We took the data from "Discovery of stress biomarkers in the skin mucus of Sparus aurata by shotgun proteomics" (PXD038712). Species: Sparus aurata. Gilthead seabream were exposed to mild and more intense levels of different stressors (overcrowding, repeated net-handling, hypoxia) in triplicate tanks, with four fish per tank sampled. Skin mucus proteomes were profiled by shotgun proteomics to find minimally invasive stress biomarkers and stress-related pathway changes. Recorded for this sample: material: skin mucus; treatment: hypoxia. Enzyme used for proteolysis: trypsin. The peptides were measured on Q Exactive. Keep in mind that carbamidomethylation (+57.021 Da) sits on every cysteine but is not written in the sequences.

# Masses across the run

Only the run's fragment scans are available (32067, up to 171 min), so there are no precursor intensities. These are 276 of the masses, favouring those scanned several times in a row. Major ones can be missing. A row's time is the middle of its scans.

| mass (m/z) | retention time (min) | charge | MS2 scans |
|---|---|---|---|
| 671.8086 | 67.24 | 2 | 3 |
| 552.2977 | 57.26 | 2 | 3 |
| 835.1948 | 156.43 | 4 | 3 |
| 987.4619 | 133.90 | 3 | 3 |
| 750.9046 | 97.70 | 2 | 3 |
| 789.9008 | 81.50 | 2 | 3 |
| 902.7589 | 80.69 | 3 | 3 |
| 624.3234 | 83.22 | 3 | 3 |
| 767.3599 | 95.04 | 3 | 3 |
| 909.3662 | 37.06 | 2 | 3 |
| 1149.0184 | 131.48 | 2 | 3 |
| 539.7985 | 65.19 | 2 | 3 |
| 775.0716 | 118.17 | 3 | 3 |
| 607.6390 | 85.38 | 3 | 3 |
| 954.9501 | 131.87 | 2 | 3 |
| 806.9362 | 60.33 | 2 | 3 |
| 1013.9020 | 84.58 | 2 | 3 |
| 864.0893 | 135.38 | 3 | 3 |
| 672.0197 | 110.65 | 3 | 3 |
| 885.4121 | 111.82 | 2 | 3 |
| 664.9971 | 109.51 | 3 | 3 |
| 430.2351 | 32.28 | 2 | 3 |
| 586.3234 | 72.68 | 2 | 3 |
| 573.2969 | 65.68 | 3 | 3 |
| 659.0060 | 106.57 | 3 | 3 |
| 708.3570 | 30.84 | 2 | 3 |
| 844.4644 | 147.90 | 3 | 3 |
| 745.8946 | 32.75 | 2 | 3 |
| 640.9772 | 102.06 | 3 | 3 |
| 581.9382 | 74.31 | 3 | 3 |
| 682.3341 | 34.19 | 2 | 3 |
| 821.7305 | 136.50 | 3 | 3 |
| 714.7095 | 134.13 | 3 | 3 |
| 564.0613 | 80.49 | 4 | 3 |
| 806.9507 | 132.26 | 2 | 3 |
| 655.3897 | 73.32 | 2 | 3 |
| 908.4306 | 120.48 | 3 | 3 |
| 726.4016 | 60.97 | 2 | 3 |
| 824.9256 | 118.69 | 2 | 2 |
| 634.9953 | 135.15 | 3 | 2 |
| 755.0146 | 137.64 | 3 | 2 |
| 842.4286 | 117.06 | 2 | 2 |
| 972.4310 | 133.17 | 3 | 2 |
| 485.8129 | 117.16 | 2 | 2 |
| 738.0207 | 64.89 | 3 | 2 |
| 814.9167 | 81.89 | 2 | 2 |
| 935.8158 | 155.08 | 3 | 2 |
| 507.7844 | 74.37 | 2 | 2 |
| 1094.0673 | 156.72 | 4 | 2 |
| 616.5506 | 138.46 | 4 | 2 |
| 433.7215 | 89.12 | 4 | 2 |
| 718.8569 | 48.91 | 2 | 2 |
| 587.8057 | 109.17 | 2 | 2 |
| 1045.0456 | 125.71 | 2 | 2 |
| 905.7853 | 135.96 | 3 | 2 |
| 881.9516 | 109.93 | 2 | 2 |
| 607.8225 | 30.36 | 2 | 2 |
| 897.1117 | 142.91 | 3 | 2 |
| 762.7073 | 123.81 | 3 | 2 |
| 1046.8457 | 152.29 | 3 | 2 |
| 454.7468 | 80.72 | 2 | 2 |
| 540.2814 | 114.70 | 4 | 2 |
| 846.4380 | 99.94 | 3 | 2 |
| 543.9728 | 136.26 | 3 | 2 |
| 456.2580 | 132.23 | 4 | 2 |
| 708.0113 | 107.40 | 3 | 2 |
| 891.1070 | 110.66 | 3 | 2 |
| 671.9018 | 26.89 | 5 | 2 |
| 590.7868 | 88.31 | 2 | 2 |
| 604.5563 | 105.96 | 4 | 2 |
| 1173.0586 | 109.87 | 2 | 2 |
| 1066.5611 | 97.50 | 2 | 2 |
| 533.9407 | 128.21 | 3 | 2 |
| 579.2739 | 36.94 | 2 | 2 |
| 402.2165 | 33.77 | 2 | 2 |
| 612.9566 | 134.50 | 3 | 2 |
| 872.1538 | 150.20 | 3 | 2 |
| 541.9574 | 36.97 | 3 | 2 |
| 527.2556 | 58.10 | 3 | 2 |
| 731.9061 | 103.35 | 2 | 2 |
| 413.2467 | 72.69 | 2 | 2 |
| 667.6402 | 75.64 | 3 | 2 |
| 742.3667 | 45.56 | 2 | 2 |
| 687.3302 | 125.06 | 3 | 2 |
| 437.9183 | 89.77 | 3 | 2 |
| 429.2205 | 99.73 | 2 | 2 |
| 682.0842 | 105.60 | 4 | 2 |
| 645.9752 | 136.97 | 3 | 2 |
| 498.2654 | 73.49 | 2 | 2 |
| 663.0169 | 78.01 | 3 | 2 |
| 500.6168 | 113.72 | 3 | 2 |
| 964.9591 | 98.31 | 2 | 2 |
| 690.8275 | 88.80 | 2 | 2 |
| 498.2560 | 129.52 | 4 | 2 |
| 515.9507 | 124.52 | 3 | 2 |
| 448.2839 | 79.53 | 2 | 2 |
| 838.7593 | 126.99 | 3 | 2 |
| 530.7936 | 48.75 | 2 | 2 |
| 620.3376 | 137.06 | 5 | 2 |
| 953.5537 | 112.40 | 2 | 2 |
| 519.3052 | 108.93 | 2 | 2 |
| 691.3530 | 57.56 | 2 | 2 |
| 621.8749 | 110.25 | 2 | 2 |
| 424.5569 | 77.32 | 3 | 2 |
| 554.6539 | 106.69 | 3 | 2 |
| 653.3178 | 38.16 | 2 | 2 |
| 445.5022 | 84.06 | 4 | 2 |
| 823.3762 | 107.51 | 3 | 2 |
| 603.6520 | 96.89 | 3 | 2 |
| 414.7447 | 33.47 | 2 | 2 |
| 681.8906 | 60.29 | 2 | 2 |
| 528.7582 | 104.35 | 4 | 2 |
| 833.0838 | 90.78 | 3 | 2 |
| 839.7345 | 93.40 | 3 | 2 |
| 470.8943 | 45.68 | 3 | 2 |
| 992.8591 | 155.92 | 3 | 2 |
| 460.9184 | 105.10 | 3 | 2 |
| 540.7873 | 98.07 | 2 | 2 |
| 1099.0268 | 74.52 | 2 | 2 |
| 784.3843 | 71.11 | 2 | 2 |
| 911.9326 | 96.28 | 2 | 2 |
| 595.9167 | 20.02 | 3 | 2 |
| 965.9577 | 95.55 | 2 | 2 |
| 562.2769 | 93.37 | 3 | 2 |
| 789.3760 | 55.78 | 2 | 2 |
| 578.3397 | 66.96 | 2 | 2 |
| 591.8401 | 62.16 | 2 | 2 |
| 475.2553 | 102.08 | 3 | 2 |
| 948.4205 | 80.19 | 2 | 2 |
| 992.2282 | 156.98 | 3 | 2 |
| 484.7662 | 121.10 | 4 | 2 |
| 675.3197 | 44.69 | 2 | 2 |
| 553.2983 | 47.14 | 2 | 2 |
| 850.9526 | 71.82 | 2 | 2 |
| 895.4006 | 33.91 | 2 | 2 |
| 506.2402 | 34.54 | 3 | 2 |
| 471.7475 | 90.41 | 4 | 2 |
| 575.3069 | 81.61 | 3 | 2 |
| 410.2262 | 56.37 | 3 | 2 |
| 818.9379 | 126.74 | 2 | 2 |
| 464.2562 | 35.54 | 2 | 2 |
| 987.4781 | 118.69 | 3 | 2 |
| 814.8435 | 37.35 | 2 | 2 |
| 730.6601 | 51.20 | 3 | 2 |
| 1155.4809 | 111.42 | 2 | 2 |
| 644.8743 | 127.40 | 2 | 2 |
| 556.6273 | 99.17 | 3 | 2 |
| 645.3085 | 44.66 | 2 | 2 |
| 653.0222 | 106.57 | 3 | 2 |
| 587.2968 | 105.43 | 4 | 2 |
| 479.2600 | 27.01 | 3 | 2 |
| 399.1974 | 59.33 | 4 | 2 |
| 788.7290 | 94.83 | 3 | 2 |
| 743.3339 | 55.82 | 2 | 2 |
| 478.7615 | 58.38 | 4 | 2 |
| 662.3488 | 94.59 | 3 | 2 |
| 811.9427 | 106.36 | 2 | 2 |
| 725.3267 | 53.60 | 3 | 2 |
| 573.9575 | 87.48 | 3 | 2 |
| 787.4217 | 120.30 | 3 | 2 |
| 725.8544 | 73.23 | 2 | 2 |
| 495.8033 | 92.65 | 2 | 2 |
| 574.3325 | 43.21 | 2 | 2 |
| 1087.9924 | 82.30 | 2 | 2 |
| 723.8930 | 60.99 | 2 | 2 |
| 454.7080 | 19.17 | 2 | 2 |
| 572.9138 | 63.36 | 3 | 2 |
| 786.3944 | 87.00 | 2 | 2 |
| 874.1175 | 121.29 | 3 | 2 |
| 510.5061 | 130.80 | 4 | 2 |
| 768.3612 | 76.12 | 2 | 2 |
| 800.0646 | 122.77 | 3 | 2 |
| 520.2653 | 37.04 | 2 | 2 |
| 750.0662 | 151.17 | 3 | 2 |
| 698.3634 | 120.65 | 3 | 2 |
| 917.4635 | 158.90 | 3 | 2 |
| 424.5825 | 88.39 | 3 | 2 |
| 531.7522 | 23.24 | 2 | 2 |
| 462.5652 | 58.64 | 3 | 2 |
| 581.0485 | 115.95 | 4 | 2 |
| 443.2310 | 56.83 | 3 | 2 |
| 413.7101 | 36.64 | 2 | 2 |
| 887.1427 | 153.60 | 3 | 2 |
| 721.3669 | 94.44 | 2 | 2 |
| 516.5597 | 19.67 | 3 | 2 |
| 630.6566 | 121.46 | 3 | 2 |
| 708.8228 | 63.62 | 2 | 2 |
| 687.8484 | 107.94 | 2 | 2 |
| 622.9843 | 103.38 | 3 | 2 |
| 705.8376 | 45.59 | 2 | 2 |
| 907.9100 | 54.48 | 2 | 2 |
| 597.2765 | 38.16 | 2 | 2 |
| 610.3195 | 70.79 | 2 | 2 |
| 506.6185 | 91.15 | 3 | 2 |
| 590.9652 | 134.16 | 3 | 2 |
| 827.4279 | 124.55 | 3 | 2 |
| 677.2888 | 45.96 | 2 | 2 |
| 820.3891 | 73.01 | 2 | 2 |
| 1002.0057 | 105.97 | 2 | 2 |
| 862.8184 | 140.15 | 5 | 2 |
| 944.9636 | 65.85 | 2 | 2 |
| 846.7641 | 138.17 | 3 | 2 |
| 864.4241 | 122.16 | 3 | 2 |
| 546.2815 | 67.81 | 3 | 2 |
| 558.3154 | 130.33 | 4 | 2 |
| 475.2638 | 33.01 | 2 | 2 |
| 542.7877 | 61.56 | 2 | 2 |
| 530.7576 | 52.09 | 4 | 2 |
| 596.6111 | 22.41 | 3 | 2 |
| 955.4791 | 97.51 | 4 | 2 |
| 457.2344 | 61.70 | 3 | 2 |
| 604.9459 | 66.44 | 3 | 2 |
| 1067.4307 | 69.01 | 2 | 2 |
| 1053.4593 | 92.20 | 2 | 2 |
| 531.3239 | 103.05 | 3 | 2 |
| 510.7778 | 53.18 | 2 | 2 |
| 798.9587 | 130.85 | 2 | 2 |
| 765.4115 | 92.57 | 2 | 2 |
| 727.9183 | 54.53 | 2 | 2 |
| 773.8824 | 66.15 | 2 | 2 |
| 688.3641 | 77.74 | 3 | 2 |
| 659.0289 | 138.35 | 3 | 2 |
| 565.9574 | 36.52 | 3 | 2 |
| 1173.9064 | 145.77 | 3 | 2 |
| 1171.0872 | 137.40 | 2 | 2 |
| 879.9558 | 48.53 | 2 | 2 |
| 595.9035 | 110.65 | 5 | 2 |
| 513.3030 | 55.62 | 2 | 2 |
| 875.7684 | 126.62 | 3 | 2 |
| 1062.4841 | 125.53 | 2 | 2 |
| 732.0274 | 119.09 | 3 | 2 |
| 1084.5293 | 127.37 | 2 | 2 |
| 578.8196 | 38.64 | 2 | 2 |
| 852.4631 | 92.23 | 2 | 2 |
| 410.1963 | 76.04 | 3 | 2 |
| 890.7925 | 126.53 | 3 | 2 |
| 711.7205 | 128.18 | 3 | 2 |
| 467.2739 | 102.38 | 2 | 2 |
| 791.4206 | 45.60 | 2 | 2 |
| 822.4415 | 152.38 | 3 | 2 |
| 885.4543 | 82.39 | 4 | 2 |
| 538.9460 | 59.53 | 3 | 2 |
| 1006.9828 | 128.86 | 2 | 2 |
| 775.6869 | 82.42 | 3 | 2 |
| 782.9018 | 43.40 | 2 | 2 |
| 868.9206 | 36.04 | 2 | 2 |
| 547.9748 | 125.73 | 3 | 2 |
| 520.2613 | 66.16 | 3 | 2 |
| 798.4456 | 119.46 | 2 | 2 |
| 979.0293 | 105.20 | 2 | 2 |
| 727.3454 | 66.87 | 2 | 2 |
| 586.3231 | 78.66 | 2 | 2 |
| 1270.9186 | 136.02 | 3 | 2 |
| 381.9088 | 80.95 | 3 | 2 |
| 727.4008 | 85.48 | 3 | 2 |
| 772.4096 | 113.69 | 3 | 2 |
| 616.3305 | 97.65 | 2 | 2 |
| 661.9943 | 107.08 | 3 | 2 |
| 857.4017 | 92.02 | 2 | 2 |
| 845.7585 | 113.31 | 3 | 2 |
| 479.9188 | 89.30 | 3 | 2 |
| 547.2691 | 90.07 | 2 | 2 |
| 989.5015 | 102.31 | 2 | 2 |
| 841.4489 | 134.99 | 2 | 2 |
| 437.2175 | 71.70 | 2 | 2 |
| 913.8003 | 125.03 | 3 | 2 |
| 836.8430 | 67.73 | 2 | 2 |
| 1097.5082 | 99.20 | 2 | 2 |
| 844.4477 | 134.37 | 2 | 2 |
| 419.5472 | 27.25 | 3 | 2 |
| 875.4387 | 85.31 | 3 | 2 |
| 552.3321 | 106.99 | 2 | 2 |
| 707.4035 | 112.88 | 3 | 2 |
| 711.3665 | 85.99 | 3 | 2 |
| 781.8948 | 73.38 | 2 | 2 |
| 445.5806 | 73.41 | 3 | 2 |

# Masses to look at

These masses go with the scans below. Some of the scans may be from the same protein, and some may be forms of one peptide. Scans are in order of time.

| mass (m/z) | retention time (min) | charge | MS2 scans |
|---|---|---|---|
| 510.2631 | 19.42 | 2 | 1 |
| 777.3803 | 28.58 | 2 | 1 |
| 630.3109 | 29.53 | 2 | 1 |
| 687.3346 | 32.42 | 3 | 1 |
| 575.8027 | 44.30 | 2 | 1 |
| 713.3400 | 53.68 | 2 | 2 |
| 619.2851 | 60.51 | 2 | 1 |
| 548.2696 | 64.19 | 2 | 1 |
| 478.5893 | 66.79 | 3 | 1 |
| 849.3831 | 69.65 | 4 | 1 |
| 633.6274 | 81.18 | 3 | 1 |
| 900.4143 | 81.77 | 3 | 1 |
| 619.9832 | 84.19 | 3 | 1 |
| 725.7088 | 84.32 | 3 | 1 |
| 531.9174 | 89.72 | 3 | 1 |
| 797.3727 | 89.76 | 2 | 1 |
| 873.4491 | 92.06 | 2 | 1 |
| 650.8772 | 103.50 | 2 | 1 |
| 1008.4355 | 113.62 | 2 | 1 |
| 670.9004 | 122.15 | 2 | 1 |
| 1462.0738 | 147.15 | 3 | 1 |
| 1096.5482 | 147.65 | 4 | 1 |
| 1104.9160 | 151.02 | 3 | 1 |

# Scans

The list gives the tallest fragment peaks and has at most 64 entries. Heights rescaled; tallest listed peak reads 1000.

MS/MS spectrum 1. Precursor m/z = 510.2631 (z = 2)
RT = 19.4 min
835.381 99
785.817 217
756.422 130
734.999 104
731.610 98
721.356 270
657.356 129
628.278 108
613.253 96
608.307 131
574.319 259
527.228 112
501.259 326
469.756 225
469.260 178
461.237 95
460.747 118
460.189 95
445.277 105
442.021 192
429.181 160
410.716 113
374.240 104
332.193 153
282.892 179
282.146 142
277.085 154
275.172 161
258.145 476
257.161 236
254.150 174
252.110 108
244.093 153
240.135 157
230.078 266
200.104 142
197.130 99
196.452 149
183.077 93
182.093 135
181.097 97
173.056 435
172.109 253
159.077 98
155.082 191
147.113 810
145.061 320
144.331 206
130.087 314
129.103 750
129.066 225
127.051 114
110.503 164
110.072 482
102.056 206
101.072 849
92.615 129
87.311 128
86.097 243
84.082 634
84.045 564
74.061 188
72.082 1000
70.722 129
Fragment ions:
- y1 +K, 147.113
- y2 +Q, 275.172
- y3 +V, 374.240
- y4 +A, 445.277
- y5 +E, 574.319
- y6 +M[Oxidation], 721.356
- y7(2+) +V, 410.716
- b2 +QA, 200.104
- y1-H2O, 129.103
- y1-NH3, 130.087
- y2-H2O, 257.161
- y2-NH3, 258.145
- y6-CH4SO, 657.356
- y7-CH4SO, 756.422
- b2-H2O, 182.093
- b2-NH3, 183.077
- b3-NH3, 282.146
- b4-NH3, 429.181
- b6-H2O, 628.278
- a1, 101.072
- a2, 172.109
- precursor-H2O(2+), 501.259
- imm V, 72.082
- imm E-H2O, 84.045
- imm K-NH3, 84.082
- imm E, 102.056
ID: QAVM[Oxidation]EAVQK, 99%

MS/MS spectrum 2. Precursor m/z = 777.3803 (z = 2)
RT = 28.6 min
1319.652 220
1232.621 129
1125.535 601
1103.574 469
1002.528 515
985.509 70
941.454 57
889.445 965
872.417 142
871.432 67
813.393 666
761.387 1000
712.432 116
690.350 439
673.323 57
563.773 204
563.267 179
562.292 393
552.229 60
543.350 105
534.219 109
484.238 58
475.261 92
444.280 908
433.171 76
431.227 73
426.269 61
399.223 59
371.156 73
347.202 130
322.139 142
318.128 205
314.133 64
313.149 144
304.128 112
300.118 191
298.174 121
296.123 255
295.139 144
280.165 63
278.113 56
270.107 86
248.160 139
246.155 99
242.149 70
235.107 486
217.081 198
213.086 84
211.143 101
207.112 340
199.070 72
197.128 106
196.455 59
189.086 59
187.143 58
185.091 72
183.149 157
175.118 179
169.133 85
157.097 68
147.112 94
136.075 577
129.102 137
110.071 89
Fragment ions:
- y1 +R, 175.118
- y2 +A, 246.155
- y3 +T, 347.202
- y4 +Q, 475.261
- y5 +S, 562.292
- y6 +Q, 690.350
- y7 +A, 761.387
- y8 +Q, 889.445
- y9 +L, 1002.528
- y10 +T, 1103.574
- y11 +E, 1232.621
- y12 +S, 1319.652
- b2 +YA, 235.107
- b3 +S, 322.139
- b5 +ET, 552.229
- y6-NH3, 673.323
- y8-H2O, 871.432
- y8-NH3, 872.417
- y9-NH3, 985.509
- b3-H2O, 304.128
- b4-H2O, 433.171
- b5-H2O, 534.219
- a2, 207.112
- internal SE-CO, 189.086
- internal SE-H2O, 199.070
- internal SE, 217.081
- internal LQ, 242.149
- internal SET-H2O, 300.118
- internal SET, 318.128
- imm Y, 136.075
ID: YASETLQAQSQTAR, 99%

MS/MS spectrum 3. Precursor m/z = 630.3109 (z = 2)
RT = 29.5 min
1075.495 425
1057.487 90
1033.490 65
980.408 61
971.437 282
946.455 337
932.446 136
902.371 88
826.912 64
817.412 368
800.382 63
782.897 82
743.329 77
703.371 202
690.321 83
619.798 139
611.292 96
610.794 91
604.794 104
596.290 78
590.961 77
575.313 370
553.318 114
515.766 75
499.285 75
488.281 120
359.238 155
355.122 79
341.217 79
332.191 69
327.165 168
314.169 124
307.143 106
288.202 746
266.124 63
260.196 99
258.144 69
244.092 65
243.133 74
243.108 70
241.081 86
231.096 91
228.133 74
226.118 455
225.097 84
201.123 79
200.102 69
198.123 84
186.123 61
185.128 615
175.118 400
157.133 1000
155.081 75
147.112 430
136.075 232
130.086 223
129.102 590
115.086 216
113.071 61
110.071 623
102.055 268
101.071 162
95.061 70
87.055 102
Fragment ions:
- y1 +R, 175.118
- y2 +L, 288.202
- y3 +A, 359.238
- y4 +E, 488.281
- y5 +S, 575.313
- y6 +Q, 703.371
- y7 +N, 817.412
- y8 +E, 946.455
- y9 +E, 1075.495
- b2 +AL, 185.128
- b3 +E, 314.169
- y7-NH3, 800.382
- y9-H2O, 1057.487
- a2, 157.133
- internal NQ, 243.108
- internal LE, 243.133
- internal EN, 244.092
- imm N, 87.055
- imm Q, 101.071
- imm E, 102.055
ID: ALEENQSEALR, 90%

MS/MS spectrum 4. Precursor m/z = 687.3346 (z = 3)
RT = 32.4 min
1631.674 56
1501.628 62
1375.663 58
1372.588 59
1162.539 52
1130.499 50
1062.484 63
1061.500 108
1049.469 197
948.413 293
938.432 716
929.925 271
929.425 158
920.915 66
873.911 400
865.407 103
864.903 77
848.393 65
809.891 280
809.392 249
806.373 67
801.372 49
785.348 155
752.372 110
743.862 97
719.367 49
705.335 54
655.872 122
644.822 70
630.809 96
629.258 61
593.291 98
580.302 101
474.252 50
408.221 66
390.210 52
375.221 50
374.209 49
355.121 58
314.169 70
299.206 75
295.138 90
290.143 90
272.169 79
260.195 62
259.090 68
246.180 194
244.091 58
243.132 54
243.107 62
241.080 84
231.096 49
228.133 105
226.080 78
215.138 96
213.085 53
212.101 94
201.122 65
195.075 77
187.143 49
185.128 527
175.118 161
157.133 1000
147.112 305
Against scan 3, the neutral mass is about 800.37 Da heavier. The peaks in common include scan 3's b2 and b3. Moved by the same mass: that scan's y5 to 1375.663 (y12 here).
Fragment ions:
- y1 +K, 147.112
- y2 +V, 246.180
- y3 +E, 375.221
- y6 +SNE, 705.335
- y10(2+), 580.302
- y11(2+) +E, 644.822
- y12 +S, 1375.663
- y13(2+) +Q, 752.372
- y14(2+) +N, 809.392
- y15(2+) +E, 873.911
- y16(2+) +E, 938.432
- b2 +AL, 185.128
- b3 +E, 314.169
- y7-H2O, 801.372
- y13-NH3(2+), 743.862
- y15-H2O(2+), 864.903
- y16-H2O(2+), 929.425
- y16-NH3(2+), 929.925
- a2, 157.133
- internal LE-CO, 215.138
- internal EN-H2O, 226.080
- internal EE-CO, 231.096
- internal EE-H2O, 241.080
- internal NQ, 243.107
- internal LE, 243.132
- internal EN, 244.091
- internal EE, 259.090
- y14(2+) M+1, 809.891
- y15-H2O(2+) M+1, 865.407
ID: ALEENQSEALRNSNEEVK, 99%

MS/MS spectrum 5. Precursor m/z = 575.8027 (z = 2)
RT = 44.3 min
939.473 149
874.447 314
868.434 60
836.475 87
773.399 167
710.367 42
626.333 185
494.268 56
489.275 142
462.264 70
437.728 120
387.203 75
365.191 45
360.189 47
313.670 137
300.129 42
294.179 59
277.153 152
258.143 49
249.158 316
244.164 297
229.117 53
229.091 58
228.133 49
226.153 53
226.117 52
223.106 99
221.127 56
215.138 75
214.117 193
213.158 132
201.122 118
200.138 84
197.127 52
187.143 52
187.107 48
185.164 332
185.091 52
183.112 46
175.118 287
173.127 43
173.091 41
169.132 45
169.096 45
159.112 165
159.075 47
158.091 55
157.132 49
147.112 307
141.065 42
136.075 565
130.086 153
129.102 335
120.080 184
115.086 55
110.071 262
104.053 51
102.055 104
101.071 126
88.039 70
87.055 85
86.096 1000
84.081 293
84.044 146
Fragment ions:
- y1 +R, 175.118
- y4 +NTV, 489.275
- y5 +H, 626.333
- y5(2+), 313.670
- y6 +F, 773.399
- y6(2+), 387.203
- y7 +T, 874.447
- y7(2+), 437.728
- y8(2+) +L, 494.268
- b2 +YL, 277.153
- y1-NH3, 158.091
- b3-H2O, 360.189
- a2, 249.158
- internal TV-CO, 173.127
- internal TV-H2O, 183.112
- internal LT-CO, 187.143
- internal LT-H2O, 197.127
- internal TV, 201.122
- internal LT, 215.138
- imm L/I, 86.096
- imm N, 87.055
- imm H, 110.071
- imm F, 120.080
- imm Y, 136.075
ID: YLTFHNTVR, 99%

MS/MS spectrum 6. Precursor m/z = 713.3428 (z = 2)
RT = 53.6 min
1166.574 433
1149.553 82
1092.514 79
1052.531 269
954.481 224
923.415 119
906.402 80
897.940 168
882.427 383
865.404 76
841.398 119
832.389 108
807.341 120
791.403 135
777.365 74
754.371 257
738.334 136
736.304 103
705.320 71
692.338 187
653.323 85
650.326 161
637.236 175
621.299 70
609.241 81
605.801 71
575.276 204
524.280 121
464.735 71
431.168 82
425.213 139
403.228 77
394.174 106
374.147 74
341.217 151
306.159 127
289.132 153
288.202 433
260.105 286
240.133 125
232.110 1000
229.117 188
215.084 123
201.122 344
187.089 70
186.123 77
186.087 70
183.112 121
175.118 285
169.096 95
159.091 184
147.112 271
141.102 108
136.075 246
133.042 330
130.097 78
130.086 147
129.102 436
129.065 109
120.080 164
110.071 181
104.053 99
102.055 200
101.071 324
Fragment ions:
- y1 +R, 175.118
- y3 +SY, 425.213
- y4 +V, 524.280
- y5 +E, 653.323
- y6 +T, 754.371
- y7 +Q, 882.427
- y9 +GL, 1052.531
- y10 +N, 1166.574
- b2 +CV, 260.105
- b3 +N, 374.147
- b4 +G, 431.168
- y7-NH3, 865.404
- y10-NH3, 1149.553
- y10-NH3(2+), 575.276
- a1, 133.042
- a2, 232.110
- imm Q, 101.071
- imm E, 102.055
- imm Y, 136.075
ID: CVNGLQTEVSYR, 99%

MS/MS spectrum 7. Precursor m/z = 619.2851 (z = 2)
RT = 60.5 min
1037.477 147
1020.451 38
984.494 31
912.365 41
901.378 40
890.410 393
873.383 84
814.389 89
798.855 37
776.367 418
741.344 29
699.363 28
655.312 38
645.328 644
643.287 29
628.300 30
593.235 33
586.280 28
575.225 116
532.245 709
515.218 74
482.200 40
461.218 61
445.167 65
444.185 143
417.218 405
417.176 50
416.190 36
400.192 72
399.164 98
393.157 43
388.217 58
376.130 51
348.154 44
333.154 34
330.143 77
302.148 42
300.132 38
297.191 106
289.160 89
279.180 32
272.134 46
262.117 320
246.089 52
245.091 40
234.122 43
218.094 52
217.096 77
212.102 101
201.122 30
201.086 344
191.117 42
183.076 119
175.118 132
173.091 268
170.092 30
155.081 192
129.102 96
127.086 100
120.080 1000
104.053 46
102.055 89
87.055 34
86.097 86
Fragment ions:
- y1 +R, 175.118
- y2 +N, 289.160
- y3 +Q, 417.218
- y4 +D, 532.245
- y5 +I, 645.328
- y6 +M, 776.367
- y7 +N, 890.410
- y8 +F, 1037.477
- b2 +EA, 201.086
- b3 +F, 348.154
- b5 +NM, 593.235
- y2-NH3, 272.134
- y3-NH3, 400.192
- y4-NH3, 515.218
- y5-NH3, 628.300
- y7-NH3, 873.383
- y8-NH3, 1020.451
- b2-H2O, 183.076
- b3-H2O, 330.143
- b4-H2O, 444.185
- b4-NH3, 445.167
- b5-H2O, 575.225
- a1, 102.055
- a2, 173.091
- internal NM-CO, 218.094
- internal FN-CO, 234.122
- internal NM, 246.089
- internal FN, 262.117
- internal AFN, 333.154
- internal FNM, 393.157
- imm L/I, 86.097
- imm N, 87.055
- imm M, 104.053
- imm F, 120.080
ID: EAFNMIDQNR, 99%

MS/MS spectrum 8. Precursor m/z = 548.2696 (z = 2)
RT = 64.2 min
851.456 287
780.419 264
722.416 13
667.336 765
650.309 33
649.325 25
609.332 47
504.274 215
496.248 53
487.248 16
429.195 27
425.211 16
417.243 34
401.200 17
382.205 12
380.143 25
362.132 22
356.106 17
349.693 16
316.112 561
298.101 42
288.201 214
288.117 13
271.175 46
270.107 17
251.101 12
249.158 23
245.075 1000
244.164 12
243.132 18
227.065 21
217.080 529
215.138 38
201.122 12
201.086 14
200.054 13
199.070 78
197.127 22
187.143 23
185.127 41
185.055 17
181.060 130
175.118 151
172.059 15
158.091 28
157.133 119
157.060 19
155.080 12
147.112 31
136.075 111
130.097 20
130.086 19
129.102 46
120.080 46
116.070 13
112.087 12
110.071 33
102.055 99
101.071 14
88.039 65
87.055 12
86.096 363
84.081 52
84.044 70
Fragment ions:
- y1 +R, 175.118
- y2 +I, 288.201
- y3 +E, 417.243
- y4 +S, 504.274
- y5 +Y, 667.336
- y6 +I, 780.419
- y7 +A, 851.456
- b2 +DE, 245.075
- b3 +A, 316.112
- b4 +I, 429.195
- y1-NH3, 158.091
- y2-NH3, 271.175
- y4-NH3, 487.248
- y5-H2O, 649.325
- y5-NH3, 650.309
- b2-H2O, 227.065
- b3-H2O, 298.101
- a1, 88.039
- a2, 217.080
- a3, 288.117
- a4, 401.200
- internal AI-CO, 157.133
- internal AI, 185.127
- internal EA, 201.086
- internal EI-CO, 215.138
- internal EI, 243.132
- internal YS, 251.101
- internal YSE-H2O, 362.132
- internal YSE, 380.143
- imm E-H2O, 84.044
- imm L/I, 86.096
- imm E, 102.055
- imm R-NH3, 112.087
- imm Y, 136.075
ID: DEAIYSEIR, 99%

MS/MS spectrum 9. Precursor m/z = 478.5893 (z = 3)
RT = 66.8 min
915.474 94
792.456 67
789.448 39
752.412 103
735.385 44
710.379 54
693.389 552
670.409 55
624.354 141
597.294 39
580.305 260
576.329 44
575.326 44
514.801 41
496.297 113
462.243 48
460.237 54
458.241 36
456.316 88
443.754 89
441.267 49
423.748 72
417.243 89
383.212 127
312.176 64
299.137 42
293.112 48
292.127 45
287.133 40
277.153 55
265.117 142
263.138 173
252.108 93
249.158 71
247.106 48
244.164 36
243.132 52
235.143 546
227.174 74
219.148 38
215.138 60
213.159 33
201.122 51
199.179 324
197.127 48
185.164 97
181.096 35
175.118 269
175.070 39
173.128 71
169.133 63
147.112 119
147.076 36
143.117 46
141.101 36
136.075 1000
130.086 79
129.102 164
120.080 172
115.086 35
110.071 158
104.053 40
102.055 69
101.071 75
Fragment ions:
- y1 +R, 175.118
- y2 +H, 312.176
- y3 +A, 383.212
- y4 +L, 496.297
- y5 +Q, 624.354
- y6 +Q, 752.412
- y7 +Y, 915.474
- y7(2+), 458.241
- b2 +LI, 227.174
- y6-NH3, 735.385
- a2, 199.179
- imm Q, 101.071
- imm E, 102.055
- imm H, 110.071
- imm Y, 136.075
ID: LIEYYQQLAHR, 99%

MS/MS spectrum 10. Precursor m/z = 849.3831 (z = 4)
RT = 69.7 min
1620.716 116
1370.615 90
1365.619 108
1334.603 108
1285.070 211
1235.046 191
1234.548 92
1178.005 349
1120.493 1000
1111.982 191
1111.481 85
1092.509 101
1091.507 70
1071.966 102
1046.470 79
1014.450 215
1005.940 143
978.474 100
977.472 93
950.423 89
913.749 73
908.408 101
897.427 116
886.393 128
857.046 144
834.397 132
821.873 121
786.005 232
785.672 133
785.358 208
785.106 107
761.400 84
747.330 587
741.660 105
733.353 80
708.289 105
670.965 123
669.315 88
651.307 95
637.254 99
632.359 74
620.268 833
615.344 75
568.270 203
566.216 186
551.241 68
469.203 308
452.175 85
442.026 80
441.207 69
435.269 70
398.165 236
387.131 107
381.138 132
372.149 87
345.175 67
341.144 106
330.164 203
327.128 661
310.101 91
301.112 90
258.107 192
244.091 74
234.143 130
Fragment ions:
- y2 +SK, 234.143
- y5 +PCE, 620.268
- y6 +L, 733.353
- y7 +T, 834.397
- y14(2+), 821.873
- y15(2+) +E, 886.393
- y16(2+) +Q, 950.423
- y17(2+) +Q, 1014.450
- y18(2+) +D, 1071.966
- y19(2+) +P, 1120.493
- y19(3+), 747.330
- y20(2+) +D, 1178.005
- y20(3+), 785.672
- y21(2+) +L, 1234.548
- y22(2+) +T, 1285.070
- y22(3+), 857.046
- y23(2+) +V, 1334.603
- y24(3+) +A, 913.749
- b3 +EGA, 258.107
- b5 +PN, 469.203
- y3-H2O, 345.175
- y17-NH3(2+), 1005.940
- y19-H2O(2+), 1111.481
- y19-NH3(2+), 1111.982
- b5-NH3, 452.175
- b6-H2O, 566.216
- b7-H2O, 637.254
- b8-H2O, 708.289
- b10-H2O, 908.408
- a5, 441.207
- internal DQ, 244.091
- internal NDA, 301.112
- internal PND, 327.128
- internal TLD, 330.164
- internal PDQ, 341.144
- internal DQQ, 372.149
- internal PCE, 387.131
- internal APND, 398.165
- internal PNDAAV, 568.270
- y20(3+) M+1, 786.005
- y21(2+) M+1, 1235.046
ID: EGAPNDAAVTLDPDQQEAHRDAEETLPCESK via the M+1 peak, 99%

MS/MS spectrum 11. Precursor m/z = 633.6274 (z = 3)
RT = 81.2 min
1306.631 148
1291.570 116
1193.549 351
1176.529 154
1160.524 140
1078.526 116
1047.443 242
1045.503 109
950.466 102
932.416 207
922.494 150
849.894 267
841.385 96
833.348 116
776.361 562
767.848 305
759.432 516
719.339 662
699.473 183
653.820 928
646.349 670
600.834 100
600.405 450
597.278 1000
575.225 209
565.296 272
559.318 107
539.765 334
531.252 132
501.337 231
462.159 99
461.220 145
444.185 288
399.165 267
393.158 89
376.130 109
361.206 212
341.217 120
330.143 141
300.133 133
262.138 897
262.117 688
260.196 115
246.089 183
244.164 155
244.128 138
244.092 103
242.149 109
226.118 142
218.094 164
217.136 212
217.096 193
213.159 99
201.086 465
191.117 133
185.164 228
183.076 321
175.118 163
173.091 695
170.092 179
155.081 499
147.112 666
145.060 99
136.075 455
Compared with scan 7, this peptide measures about 661.30 Da heavier. Recurring here: that scan's b2. Moved by the same mass: that scan's y2 to 950.466 (y8 here), y3 to 1078.526 (y9 here), y4 to 1193.549 (y10 here), y5 to 1306.631 (y11 here).
Fragment ions:
- y1 +K, 147.112
- y2 +D, 262.138
- y3 +V, 361.206
- y5 +GF, 565.296
- y8 +NRD, 950.466
- y9 +Q, 1078.526
- y9(2+), 539.765
- y10 +D, 1193.549
- y10(2+), 597.278
- y11 +I, 1306.631
- y11(2+), 653.820
- y12(2+) +M, 719.339
- y13(2+) +N, 776.361
- y14(2+) +F, 849.894
- b2 +EA, 201.086
- y2-H2O, 244.128
- y9-NH3(2+), 531.252
- y10-NH3, 1176.529
- y13-NH3(2+), 767.848
- y14-NH3(2+), 841.385
- b2-H2O, 183.076
- b3-H2O, 330.143
- b4-H2O, 444.185
- b5-H2O, 575.225
- a2, 173.091
- internal NM-CO, 218.094
- internal DQ, 244.092
- internal NM, 246.089
- internal FN, 262.117
- internal FNM, 393.158
ID: EAFNMIDQNRDGFVDK, 99%

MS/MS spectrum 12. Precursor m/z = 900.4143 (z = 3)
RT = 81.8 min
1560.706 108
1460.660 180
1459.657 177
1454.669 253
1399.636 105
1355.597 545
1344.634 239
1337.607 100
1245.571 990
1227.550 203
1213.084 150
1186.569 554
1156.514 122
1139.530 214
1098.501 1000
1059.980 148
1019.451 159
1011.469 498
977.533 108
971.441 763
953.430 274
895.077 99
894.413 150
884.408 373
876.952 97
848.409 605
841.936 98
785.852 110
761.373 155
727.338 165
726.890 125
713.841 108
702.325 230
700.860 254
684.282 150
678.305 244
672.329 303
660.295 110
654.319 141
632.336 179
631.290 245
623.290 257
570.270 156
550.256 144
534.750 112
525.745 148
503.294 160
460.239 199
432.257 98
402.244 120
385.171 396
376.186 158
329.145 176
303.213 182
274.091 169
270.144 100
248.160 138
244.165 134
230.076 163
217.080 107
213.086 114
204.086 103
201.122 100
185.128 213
Fragment ions:
- y2 +KR, 303.213
- y3 +E, 432.257
- y4 +A, 503.294
- y5 +E, 632.336
- y6 +E, 761.373
- y7 +S, 848.409
- y8 +Y, 1011.469
- y9 +S, 1098.501
- y10 +F, 1245.571
- y10(2+), 623.290
- y11 +V, 1344.634
- y12 +D, 1459.657
- y13 +T, 1560.706
- b6, 672.329
- b8 +PD, 884.408
- b9 +S, 971.441
- b10(2+) +P, 534.750
- b11 +A, 1139.530
- b11(2+), 570.270
- b13 +TD, 1355.597
- b13(2+), 678.305
- b14 +V, 1454.669
- y10-H2O, 1227.550
- b6-H2O, 654.319
- b7-H2O(2+), 376.186
- b9-H2O, 953.430
- b10-H2O(2+), 525.745
- b13-H2O, 1337.607
- precursor-H2O(3+), 894.413
- internal PD, 213.086
- internal TD, 217.080
- internal PAT, 270.144
- internal PATD, 385.171
- y12 M+1, 1460.660
ID: ELREGSPDSPATDVFSYSEEAEKR, 90%

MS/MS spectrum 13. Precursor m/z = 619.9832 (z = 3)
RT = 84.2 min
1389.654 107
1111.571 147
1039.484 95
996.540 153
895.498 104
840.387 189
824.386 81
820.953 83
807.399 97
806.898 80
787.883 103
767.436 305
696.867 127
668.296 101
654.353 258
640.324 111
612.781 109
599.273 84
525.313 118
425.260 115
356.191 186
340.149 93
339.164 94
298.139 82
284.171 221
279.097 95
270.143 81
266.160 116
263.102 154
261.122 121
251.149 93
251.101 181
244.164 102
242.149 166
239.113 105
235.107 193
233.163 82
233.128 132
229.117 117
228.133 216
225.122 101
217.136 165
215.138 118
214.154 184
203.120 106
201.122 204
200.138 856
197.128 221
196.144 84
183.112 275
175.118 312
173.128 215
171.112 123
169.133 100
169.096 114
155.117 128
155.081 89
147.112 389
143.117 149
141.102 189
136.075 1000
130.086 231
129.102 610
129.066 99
Fragment ions:
- y1 +K, 147.112
- y2 +H, 284.171
- y4 +QL, 525.313
- y5 +E, 654.353
- y6 +I, 767.436
- y7 +Q, 895.498
- y8 +T, 996.540
- y9 +D, 1111.571
- y11 +DY, 1389.654
- b2 +NL, 228.133
- b3 +Q, 356.191
- y1-H2O, 129.102
- y1-NH3, 130.086
- y2-H2O, 266.160
- y13-H2O(2+), 806.898
- y13-NH3(2+), 807.399
- b3-NH3, 339.164
- a2, 200.138
- internal ID-CO, 201.122
- internal LQ-CO, 214.154
- internal ID, 229.117
- internal LQ, 242.149
- internal DY-CO, 251.101
- internal LH, 251.149
- internal DY, 279.097
- imm Y, 136.075
ID: NLQIDYDTQIEQLHK, 99%

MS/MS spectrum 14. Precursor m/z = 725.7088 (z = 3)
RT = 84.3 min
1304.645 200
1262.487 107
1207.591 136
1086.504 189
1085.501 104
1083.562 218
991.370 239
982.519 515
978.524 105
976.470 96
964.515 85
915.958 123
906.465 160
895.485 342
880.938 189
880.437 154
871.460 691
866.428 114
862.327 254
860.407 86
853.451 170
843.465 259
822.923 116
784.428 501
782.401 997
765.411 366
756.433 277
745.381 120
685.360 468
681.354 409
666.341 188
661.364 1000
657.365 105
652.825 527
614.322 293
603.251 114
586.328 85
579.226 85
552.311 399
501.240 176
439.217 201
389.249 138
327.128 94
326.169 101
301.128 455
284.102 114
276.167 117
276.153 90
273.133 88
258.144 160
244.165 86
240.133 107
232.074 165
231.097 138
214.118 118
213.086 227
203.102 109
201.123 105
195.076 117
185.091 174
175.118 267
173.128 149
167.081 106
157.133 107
Fragment ions:
- y2 +EK, 276.153
- y3 +Y, 439.217
- y5 +NI, 666.341
- y6 +V, 765.411
- y8 +NV, 978.524
- y10 +NN[Deamidated], 1207.591
- y11 +P, 1304.645
- y11(2+), 652.825
- b4, 501.240
- b5 +I, 614.322
- b6 +A, 685.360
- b7 +V, 784.428
- b8 +S, 871.460
- y2-H2O, 258.144
- b8-H2O, 853.451
- a5, 586.328
- a6, 657.365
- a7, 756.433
- a8, 843.465
- internal PNN[Deamidated], 327.128
ID: DRTQIAVSPNN[Deamidated]NVVNIYEK, 50%; alternatively DRTQIAVSPN[Deamidated]NNVVNIYEK, 45%
The doubt is over which residue is modified.

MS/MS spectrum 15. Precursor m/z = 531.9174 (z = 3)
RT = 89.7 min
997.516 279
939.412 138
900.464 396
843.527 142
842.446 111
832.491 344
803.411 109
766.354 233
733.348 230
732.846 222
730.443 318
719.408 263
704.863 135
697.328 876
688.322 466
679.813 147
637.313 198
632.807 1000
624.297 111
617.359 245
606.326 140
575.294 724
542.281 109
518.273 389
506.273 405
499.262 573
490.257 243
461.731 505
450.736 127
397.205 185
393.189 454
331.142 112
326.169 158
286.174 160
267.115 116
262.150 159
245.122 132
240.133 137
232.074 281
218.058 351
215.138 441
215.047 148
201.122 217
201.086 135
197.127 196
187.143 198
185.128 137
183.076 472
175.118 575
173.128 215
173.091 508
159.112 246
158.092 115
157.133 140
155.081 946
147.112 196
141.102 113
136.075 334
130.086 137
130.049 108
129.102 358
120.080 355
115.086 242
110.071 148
Fragment ions:
- y1 +R, 175.118
- y2 +S, 262.150
- y3 +M, 393.189
- y4 +L, 506.273
- y5 +M, 637.313
- y6 +E, 766.354
- y7(2+) +R, 461.731
- y8(2+) +I, 518.273
- y9(2+) +N, 575.294
- y10(2+) +D, 632.807
- y11(2+) +E, 697.328
- y12(2+) +A, 732.846
- b2 +EA, 201.086
- y1-NH3, 158.092
- y2-NH3, 245.122
- y10-NH3(2+), 624.297
- y11-H2O(2+), 688.322
- b2-H2O, 183.076
- b8-H2O, 939.412
- a2, 173.091
- internal DNIR, 499.262
- y12(2+) M+1, 733.348
ID: EAEDNIREMLMSR, 99%

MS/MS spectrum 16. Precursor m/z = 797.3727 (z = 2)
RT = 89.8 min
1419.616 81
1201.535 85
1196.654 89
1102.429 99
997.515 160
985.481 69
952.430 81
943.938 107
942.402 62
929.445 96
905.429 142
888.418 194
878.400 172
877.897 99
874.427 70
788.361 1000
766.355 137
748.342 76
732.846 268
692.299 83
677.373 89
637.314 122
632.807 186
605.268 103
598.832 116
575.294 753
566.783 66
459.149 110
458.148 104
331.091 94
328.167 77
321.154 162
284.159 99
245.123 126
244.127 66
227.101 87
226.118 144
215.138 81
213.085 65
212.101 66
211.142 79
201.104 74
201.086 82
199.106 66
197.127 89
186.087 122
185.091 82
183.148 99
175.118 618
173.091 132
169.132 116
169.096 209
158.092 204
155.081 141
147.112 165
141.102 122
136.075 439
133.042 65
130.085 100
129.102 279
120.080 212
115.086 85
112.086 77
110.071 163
Same neutral mass as scan 15, in a different charge state and at about the same time. The peaks in common include scan 15's b2, y1, y5, y6, y9(2+), y10(2+) and y12(2+).
Fragment ions:
- y1 +R, 175.118
- y5, 637.314
- y6 +E, 766.355
- y9(2+) +NIR, 575.294
- y10(2+) +D, 632.807
- y12(2+) +AE, 732.846
- b2 +EA, 201.086
- b10, 1201.535
- b12 +MS, 1419.616
- y1-NH3, 158.092
- y2-NH3, 245.123
- y6-H2O, 748.342
- y7-NH3, 905.429
- y9-NH3(2+), 566.783
- a2, 173.091
- precursor-H2O(2+), 788.361
- imm R-NH3, 112.086
ID: EAEDNIREMLMSR, 99%

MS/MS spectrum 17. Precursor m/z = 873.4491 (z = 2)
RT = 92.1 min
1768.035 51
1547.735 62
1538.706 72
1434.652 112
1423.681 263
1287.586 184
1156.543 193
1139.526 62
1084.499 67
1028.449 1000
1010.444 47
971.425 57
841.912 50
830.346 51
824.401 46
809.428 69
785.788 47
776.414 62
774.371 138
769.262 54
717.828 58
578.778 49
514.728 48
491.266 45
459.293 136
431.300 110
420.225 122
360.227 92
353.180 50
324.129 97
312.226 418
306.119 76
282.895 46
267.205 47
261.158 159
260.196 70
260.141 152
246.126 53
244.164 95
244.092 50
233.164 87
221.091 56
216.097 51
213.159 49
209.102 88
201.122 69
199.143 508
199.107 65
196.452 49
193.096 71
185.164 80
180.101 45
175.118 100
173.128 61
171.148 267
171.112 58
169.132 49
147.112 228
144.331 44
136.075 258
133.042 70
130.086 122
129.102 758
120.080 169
Fragment ions:
- y1 +K, 147.112
- y2 +I, 260.196
- y3 +C, 420.225
- y6 +CSY, 830.346
- y8 +PT, 1028.449
- y8(2+), 514.728
- y9 +K, 1156.543
- y9(2+), 578.778
- y10 +M, 1287.586
- y11 +F, 1434.652
- y11(2+), 717.828
- y12 +L, 1547.735
- y12(2+), 774.371
- b2 +VV, 199.143
- b3 +L, 312.226
- b4 +F, 459.293
- y1-H2O, 129.102
- y1-NH3, 130.086
- y8-H2O, 1010.444
- y9-NH3, 1139.526
- a2, 171.148
- a4, 431.300
- internal PT-CO, 171.112
- internal VL-CO, 185.164
- internal PT, 199.107
- internal VL, 213.159
- internal LF-CO, 233.164
- internal MK, 260.141
- internal LF, 261.158
- internal VLF, 360.227
- internal VLFM, 491.266
- internal PTCSYC, 769.262
- imm F, 120.080
- imm C(cam), 133.042
- imm Y, 136.075
ID: VVLFMKPTCSYCIK, 90%

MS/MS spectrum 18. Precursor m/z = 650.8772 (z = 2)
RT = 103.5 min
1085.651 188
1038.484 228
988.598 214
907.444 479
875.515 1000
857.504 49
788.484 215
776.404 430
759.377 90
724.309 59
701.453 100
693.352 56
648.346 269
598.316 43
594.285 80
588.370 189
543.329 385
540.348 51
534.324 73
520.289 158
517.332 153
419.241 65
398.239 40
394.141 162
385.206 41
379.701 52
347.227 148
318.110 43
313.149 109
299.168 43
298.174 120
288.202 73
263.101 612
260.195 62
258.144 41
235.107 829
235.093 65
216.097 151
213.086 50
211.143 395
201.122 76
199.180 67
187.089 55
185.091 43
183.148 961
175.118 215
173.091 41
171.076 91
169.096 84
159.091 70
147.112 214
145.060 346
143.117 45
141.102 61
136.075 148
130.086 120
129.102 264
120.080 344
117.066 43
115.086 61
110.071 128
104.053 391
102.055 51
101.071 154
Fragment ions:
- y1 +K, 147.112
- y2 +L, 260.195
- y3 +S, 347.227
- y5 +GL, 517.332
- y6 +A, 588.370
- y7 +L, 701.453
- y8 +S, 788.484
- y9 +S, 875.515
- y10 +I, 988.598
- y11 +P, 1085.651
- y11(2+), 543.329
- b2 +SG, 145.060
- b3 +A, 216.097
- b4 +P, 313.149
- y1-H2O, 129.102
- y1-NH3, 130.086
- y9-H2O, 857.504
- y11-H2O(2+), 534.324
- a2, 117.066
- internal GLS, 258.144
- internal PIS, 298.174
- internal PISS, 385.206
ID: SGAPISSLAGLSLK, 99%
Likely also present: DFMMQQTMLR (2+, m/z 650.80): y1 175.118, b2 263.101, y2 288.202, b3 394.141, y3 419.241, y4 520.289, y5 648.346, y6 776.404, y7 907.444, y8 1038.484

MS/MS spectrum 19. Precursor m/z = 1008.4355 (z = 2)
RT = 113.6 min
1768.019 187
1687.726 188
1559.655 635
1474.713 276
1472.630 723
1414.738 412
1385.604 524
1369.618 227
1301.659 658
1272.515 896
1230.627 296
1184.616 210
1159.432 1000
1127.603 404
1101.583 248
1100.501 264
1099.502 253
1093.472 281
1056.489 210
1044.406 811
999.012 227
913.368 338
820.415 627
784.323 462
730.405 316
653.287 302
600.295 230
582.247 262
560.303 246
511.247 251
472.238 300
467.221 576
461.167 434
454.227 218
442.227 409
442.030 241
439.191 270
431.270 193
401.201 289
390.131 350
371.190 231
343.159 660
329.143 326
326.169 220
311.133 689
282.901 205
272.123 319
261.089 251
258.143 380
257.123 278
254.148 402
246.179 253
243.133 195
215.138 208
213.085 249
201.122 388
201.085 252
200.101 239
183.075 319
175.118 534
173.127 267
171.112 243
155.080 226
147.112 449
Fragment ions:
- y1 +R, 175.118
- y3 +YE, 467.221
- y4 +D, 582.247
- y5 +A, 653.287
- y6 +M, 784.323
- y7 +E, 913.368
- y8 +M, 1044.406
- y9 +D, 1159.432
- y10 +L, 1272.515
- y11 +L, 1385.604
- y12 +S, 1472.630
- y13 +S, 1559.655
- y14 +Q, 1687.726
- b2 +EA, 201.085
- b3 +Q, 329.143
- b2-H2O, 183.075
- b3-H2O, 311.133
- b4-H2O, 439.191
ID: EAQQSSLLDMEMADYER, 99%

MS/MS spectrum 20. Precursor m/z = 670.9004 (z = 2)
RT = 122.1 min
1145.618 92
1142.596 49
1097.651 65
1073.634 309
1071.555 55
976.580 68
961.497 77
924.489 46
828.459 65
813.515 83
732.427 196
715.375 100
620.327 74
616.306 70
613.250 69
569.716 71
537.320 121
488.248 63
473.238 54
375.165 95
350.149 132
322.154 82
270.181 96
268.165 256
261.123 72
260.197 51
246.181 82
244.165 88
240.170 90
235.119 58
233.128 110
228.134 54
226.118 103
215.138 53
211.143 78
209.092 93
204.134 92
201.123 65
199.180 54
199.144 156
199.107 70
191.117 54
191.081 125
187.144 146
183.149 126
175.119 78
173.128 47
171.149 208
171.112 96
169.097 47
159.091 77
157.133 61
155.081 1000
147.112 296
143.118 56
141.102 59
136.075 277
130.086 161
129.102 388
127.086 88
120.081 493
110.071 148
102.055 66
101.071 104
Fragment ions:
- y1 +K, 147.112
- y2 +V, 246.181
- y7, 813.515
- y8 +Y, 976.580
- y9 +P, 1073.634
- y9(2+), 537.320
- b2 +PG, 155.081
- b3 +L, 268.165
- y1-H2O, 129.102
- y1-NH3, 130.086
- a2, 127.086
- a3, 240.170
- internal PYN, 375.165
- internal LPYN, 488.248
- internal PYNIQ, 616.306
- internal PYNIQV, 715.375
- imm Q, 101.071
- imm Y, 136.075
ID: PGLPYNIQVLVK, 99%

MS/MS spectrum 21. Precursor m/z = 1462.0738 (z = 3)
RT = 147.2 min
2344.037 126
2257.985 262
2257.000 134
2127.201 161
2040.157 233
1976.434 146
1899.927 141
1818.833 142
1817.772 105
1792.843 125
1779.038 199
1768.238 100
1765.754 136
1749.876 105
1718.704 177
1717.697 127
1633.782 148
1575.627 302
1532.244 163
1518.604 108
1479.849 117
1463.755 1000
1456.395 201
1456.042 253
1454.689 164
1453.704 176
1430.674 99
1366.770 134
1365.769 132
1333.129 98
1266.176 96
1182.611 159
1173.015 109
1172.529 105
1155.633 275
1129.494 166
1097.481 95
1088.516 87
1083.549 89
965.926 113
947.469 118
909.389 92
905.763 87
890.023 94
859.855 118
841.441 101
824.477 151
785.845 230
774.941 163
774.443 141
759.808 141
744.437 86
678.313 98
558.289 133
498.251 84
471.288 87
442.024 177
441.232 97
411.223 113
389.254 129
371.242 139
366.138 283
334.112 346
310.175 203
Fragment ions:
- y2 +YK, 310.175
- y3 +T, 411.223
- y4 +F, 558.289
- y14, 1718.704
- y14(2+), 859.855
- y15 +V, 1817.772
- y15(2+), 909.389
- y16(2+) +I, 965.926
- y19 +PTE, 2257.985
- y19(2+), 1129.494
- y20(2+) +S, 1173.015
- y30(2+), 1749.876
- b10, 1155.633
- b12 +PL, 1365.769
- b18, 2040.157
- b19 +S, 2127.201
- b14-H2O(2+), 774.443
- b14-NH3(2+), 774.941
- b15-NH3(2+), 824.477
- precursor-H2O(3+), 1456.042
- precursor-NH3(3+), 1456.395
- internal PTEI, 441.232
- b12 M+1, 1366.770
ID: EVTQLTVDRLPLLSVLYVSPTEIVAAGHDCCPYQ[Deamidated]FTYK, 70%; alternatively EVTQLTVDRLPLLSVLYVSPTEIVAAGHDCCPYQFTYK via the M+1 peak, 15%
Deamidation and a 13C precursor both add about 1 Da.

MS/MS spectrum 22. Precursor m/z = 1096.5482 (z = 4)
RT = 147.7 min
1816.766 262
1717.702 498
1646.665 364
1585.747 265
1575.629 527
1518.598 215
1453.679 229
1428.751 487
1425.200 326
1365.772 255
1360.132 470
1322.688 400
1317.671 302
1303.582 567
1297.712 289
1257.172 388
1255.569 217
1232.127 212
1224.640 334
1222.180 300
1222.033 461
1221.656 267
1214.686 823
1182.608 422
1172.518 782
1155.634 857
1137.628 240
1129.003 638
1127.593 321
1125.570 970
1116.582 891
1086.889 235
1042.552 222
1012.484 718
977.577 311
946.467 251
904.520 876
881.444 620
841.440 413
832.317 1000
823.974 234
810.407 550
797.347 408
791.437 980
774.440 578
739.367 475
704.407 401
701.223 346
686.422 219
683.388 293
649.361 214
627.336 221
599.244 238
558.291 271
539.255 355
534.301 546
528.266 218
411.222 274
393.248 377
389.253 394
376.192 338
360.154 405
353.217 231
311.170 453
Fragment ions:
- y3 +TYK, 411.222
- y4 +F, 558.291
- y7 +PYQ, 946.467
- y11, 1518.598
- y12 +G, 1575.629
- y13 +A, 1646.665
- y14 +A, 1717.702
- y15 +V, 1816.766
- y19(2+), 1129.003
- y20(2+) +S, 1172.518
- y22(2+) +YV, 1303.582
- y23(2+) +L, 1360.132
- b9, 1042.552
- b10 +L, 1155.634
- b12 +PL, 1365.772
- b12(2+), 683.388
- b10-H2O, 1137.628
- b14-H2O(2+), 774.440
- b15-H2O(2+), 823.974
ID: EVTQLTVDRLPLLSVLYVSPTEIVAAGHDCCPYQFTYK, 90%

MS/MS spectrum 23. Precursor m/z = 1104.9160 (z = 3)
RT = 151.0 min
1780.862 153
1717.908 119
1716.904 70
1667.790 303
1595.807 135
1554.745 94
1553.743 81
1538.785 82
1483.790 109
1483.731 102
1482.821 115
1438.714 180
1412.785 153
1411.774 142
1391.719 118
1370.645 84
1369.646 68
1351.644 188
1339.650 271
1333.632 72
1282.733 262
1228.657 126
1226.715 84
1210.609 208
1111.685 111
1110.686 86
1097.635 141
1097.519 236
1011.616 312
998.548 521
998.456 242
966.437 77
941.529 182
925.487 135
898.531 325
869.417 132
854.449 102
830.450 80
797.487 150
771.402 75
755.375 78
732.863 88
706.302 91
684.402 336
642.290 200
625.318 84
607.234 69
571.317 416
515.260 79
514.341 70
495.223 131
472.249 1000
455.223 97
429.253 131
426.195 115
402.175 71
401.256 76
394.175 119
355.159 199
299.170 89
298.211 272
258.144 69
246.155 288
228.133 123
Fragment ions: no assignments
ID: unidentified

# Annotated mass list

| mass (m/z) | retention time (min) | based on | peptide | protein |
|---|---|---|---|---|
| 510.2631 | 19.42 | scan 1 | QAVM[Oxidation]EAVQK | ISY1 |
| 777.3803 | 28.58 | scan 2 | YASETLQAQSQTAR | ISY1 |
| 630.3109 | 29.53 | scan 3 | ALEENQSEALR | GCC2 |
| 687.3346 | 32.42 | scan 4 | ALEENQSEALRNSNEEVK | GCC2 |
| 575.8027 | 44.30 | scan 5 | YLTFHNTVR | ACOT9 |
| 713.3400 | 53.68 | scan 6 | CVNGLQTEVSYR | Complement component 5 (A0A671TKG8) |
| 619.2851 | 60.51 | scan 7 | EAFNMIDQNR | myl12.1 |
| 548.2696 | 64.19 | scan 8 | DEAIYSEIR | PSME2 |
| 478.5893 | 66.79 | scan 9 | LIEYYQQLAHR | DCTN4 |
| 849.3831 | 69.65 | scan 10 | EGAPNDAAVTLDPDQQEAHRDAEETLPCESK via the M+1 peak | GCC2 |
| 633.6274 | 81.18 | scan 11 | EAFNMIDQNRDGFVDK | myl12.1 |
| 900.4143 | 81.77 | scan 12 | ELREGSPDSPATDVFSYSEEAEKR | PSMD12 |
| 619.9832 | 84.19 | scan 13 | NLQIDYDTQIEQLHK | GCC2 |
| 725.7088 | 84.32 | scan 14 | DRTQIAVSPNN[Deamidated]NVVNIYEK (site uncertain) | Actin-related protein 2/3 complex subunit (A0A671UDP1) |
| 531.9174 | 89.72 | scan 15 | EAEDNIREMLMSR | PFDN1 |
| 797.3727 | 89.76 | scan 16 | EAEDNIREMLMSR | PFDN1 |
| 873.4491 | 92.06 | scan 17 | VVLFMKPTCSYCIK | GLRX |
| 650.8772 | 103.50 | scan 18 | SGAPISSLAGLSLK | DCTN4 |
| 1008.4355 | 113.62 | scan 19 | EAQQSSLLDMEMADYER | GCC2 |
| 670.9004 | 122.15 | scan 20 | PGLPYNIQVLVK | Complement component 5 (A0A671TKG8) |
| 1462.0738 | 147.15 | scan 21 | EVTQLTVDRLPLLSVLYVSPTEIVAAGHDCCPYQ[Deamidated]FTYK (uncertain) | Actin-related protein 2/3 complex subunit (A0A671UDP1) |
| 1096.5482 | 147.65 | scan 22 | EVTQLTVDRLPLLSVLYVSPTEIVAAGHDCCPYQFTYK | Actin-related protein 2/3 complex subunit (A0A671UDP1) |
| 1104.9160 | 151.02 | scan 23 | no label | - |

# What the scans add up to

- Scans 1 and 2: 2 peptides of Pre-mRNA-splicing factor ISY1 homolog (ISY1, A0A671V4E7). These scans cover residues 180-188 and 266-279 of its 284 residues.
- Scans 3, 4, 10, 13 and 19: 5 peptides of GRIP and coiled-coil domain containing 2 (GCC2, A0A671X7U7). These scans cover residues 386-416, 733-750, 978-992 and 1108-1124 of its 1650 residues.
- Scans 6 and 20: 2 peptides of Complement component 5 (c5, A0A671TKG8). These scans cover residues 366-377 and 570-581 of its 1691 residues.
- Scans 7 and 11: 2 peptides of Myosin, light chain 12, genome duplicate 1 (myl12.1, A0A671TVD2). These scans cover residues 36-51 of its 172 residues.
- Scans 9 and 18: 2 peptides of Dynactin subunit 4 (DCTN4, A0A671U0D3). These scans cover residues 147-157 and 200-213 of its 469 residues.
- Scans 14, 21 and 22: 2 peptides of Actin-related protein 2/3 complex subunit (zgc:86896, A0A671UDP1). These scans cover residues 19-37 and 236-273 of its 358 residues.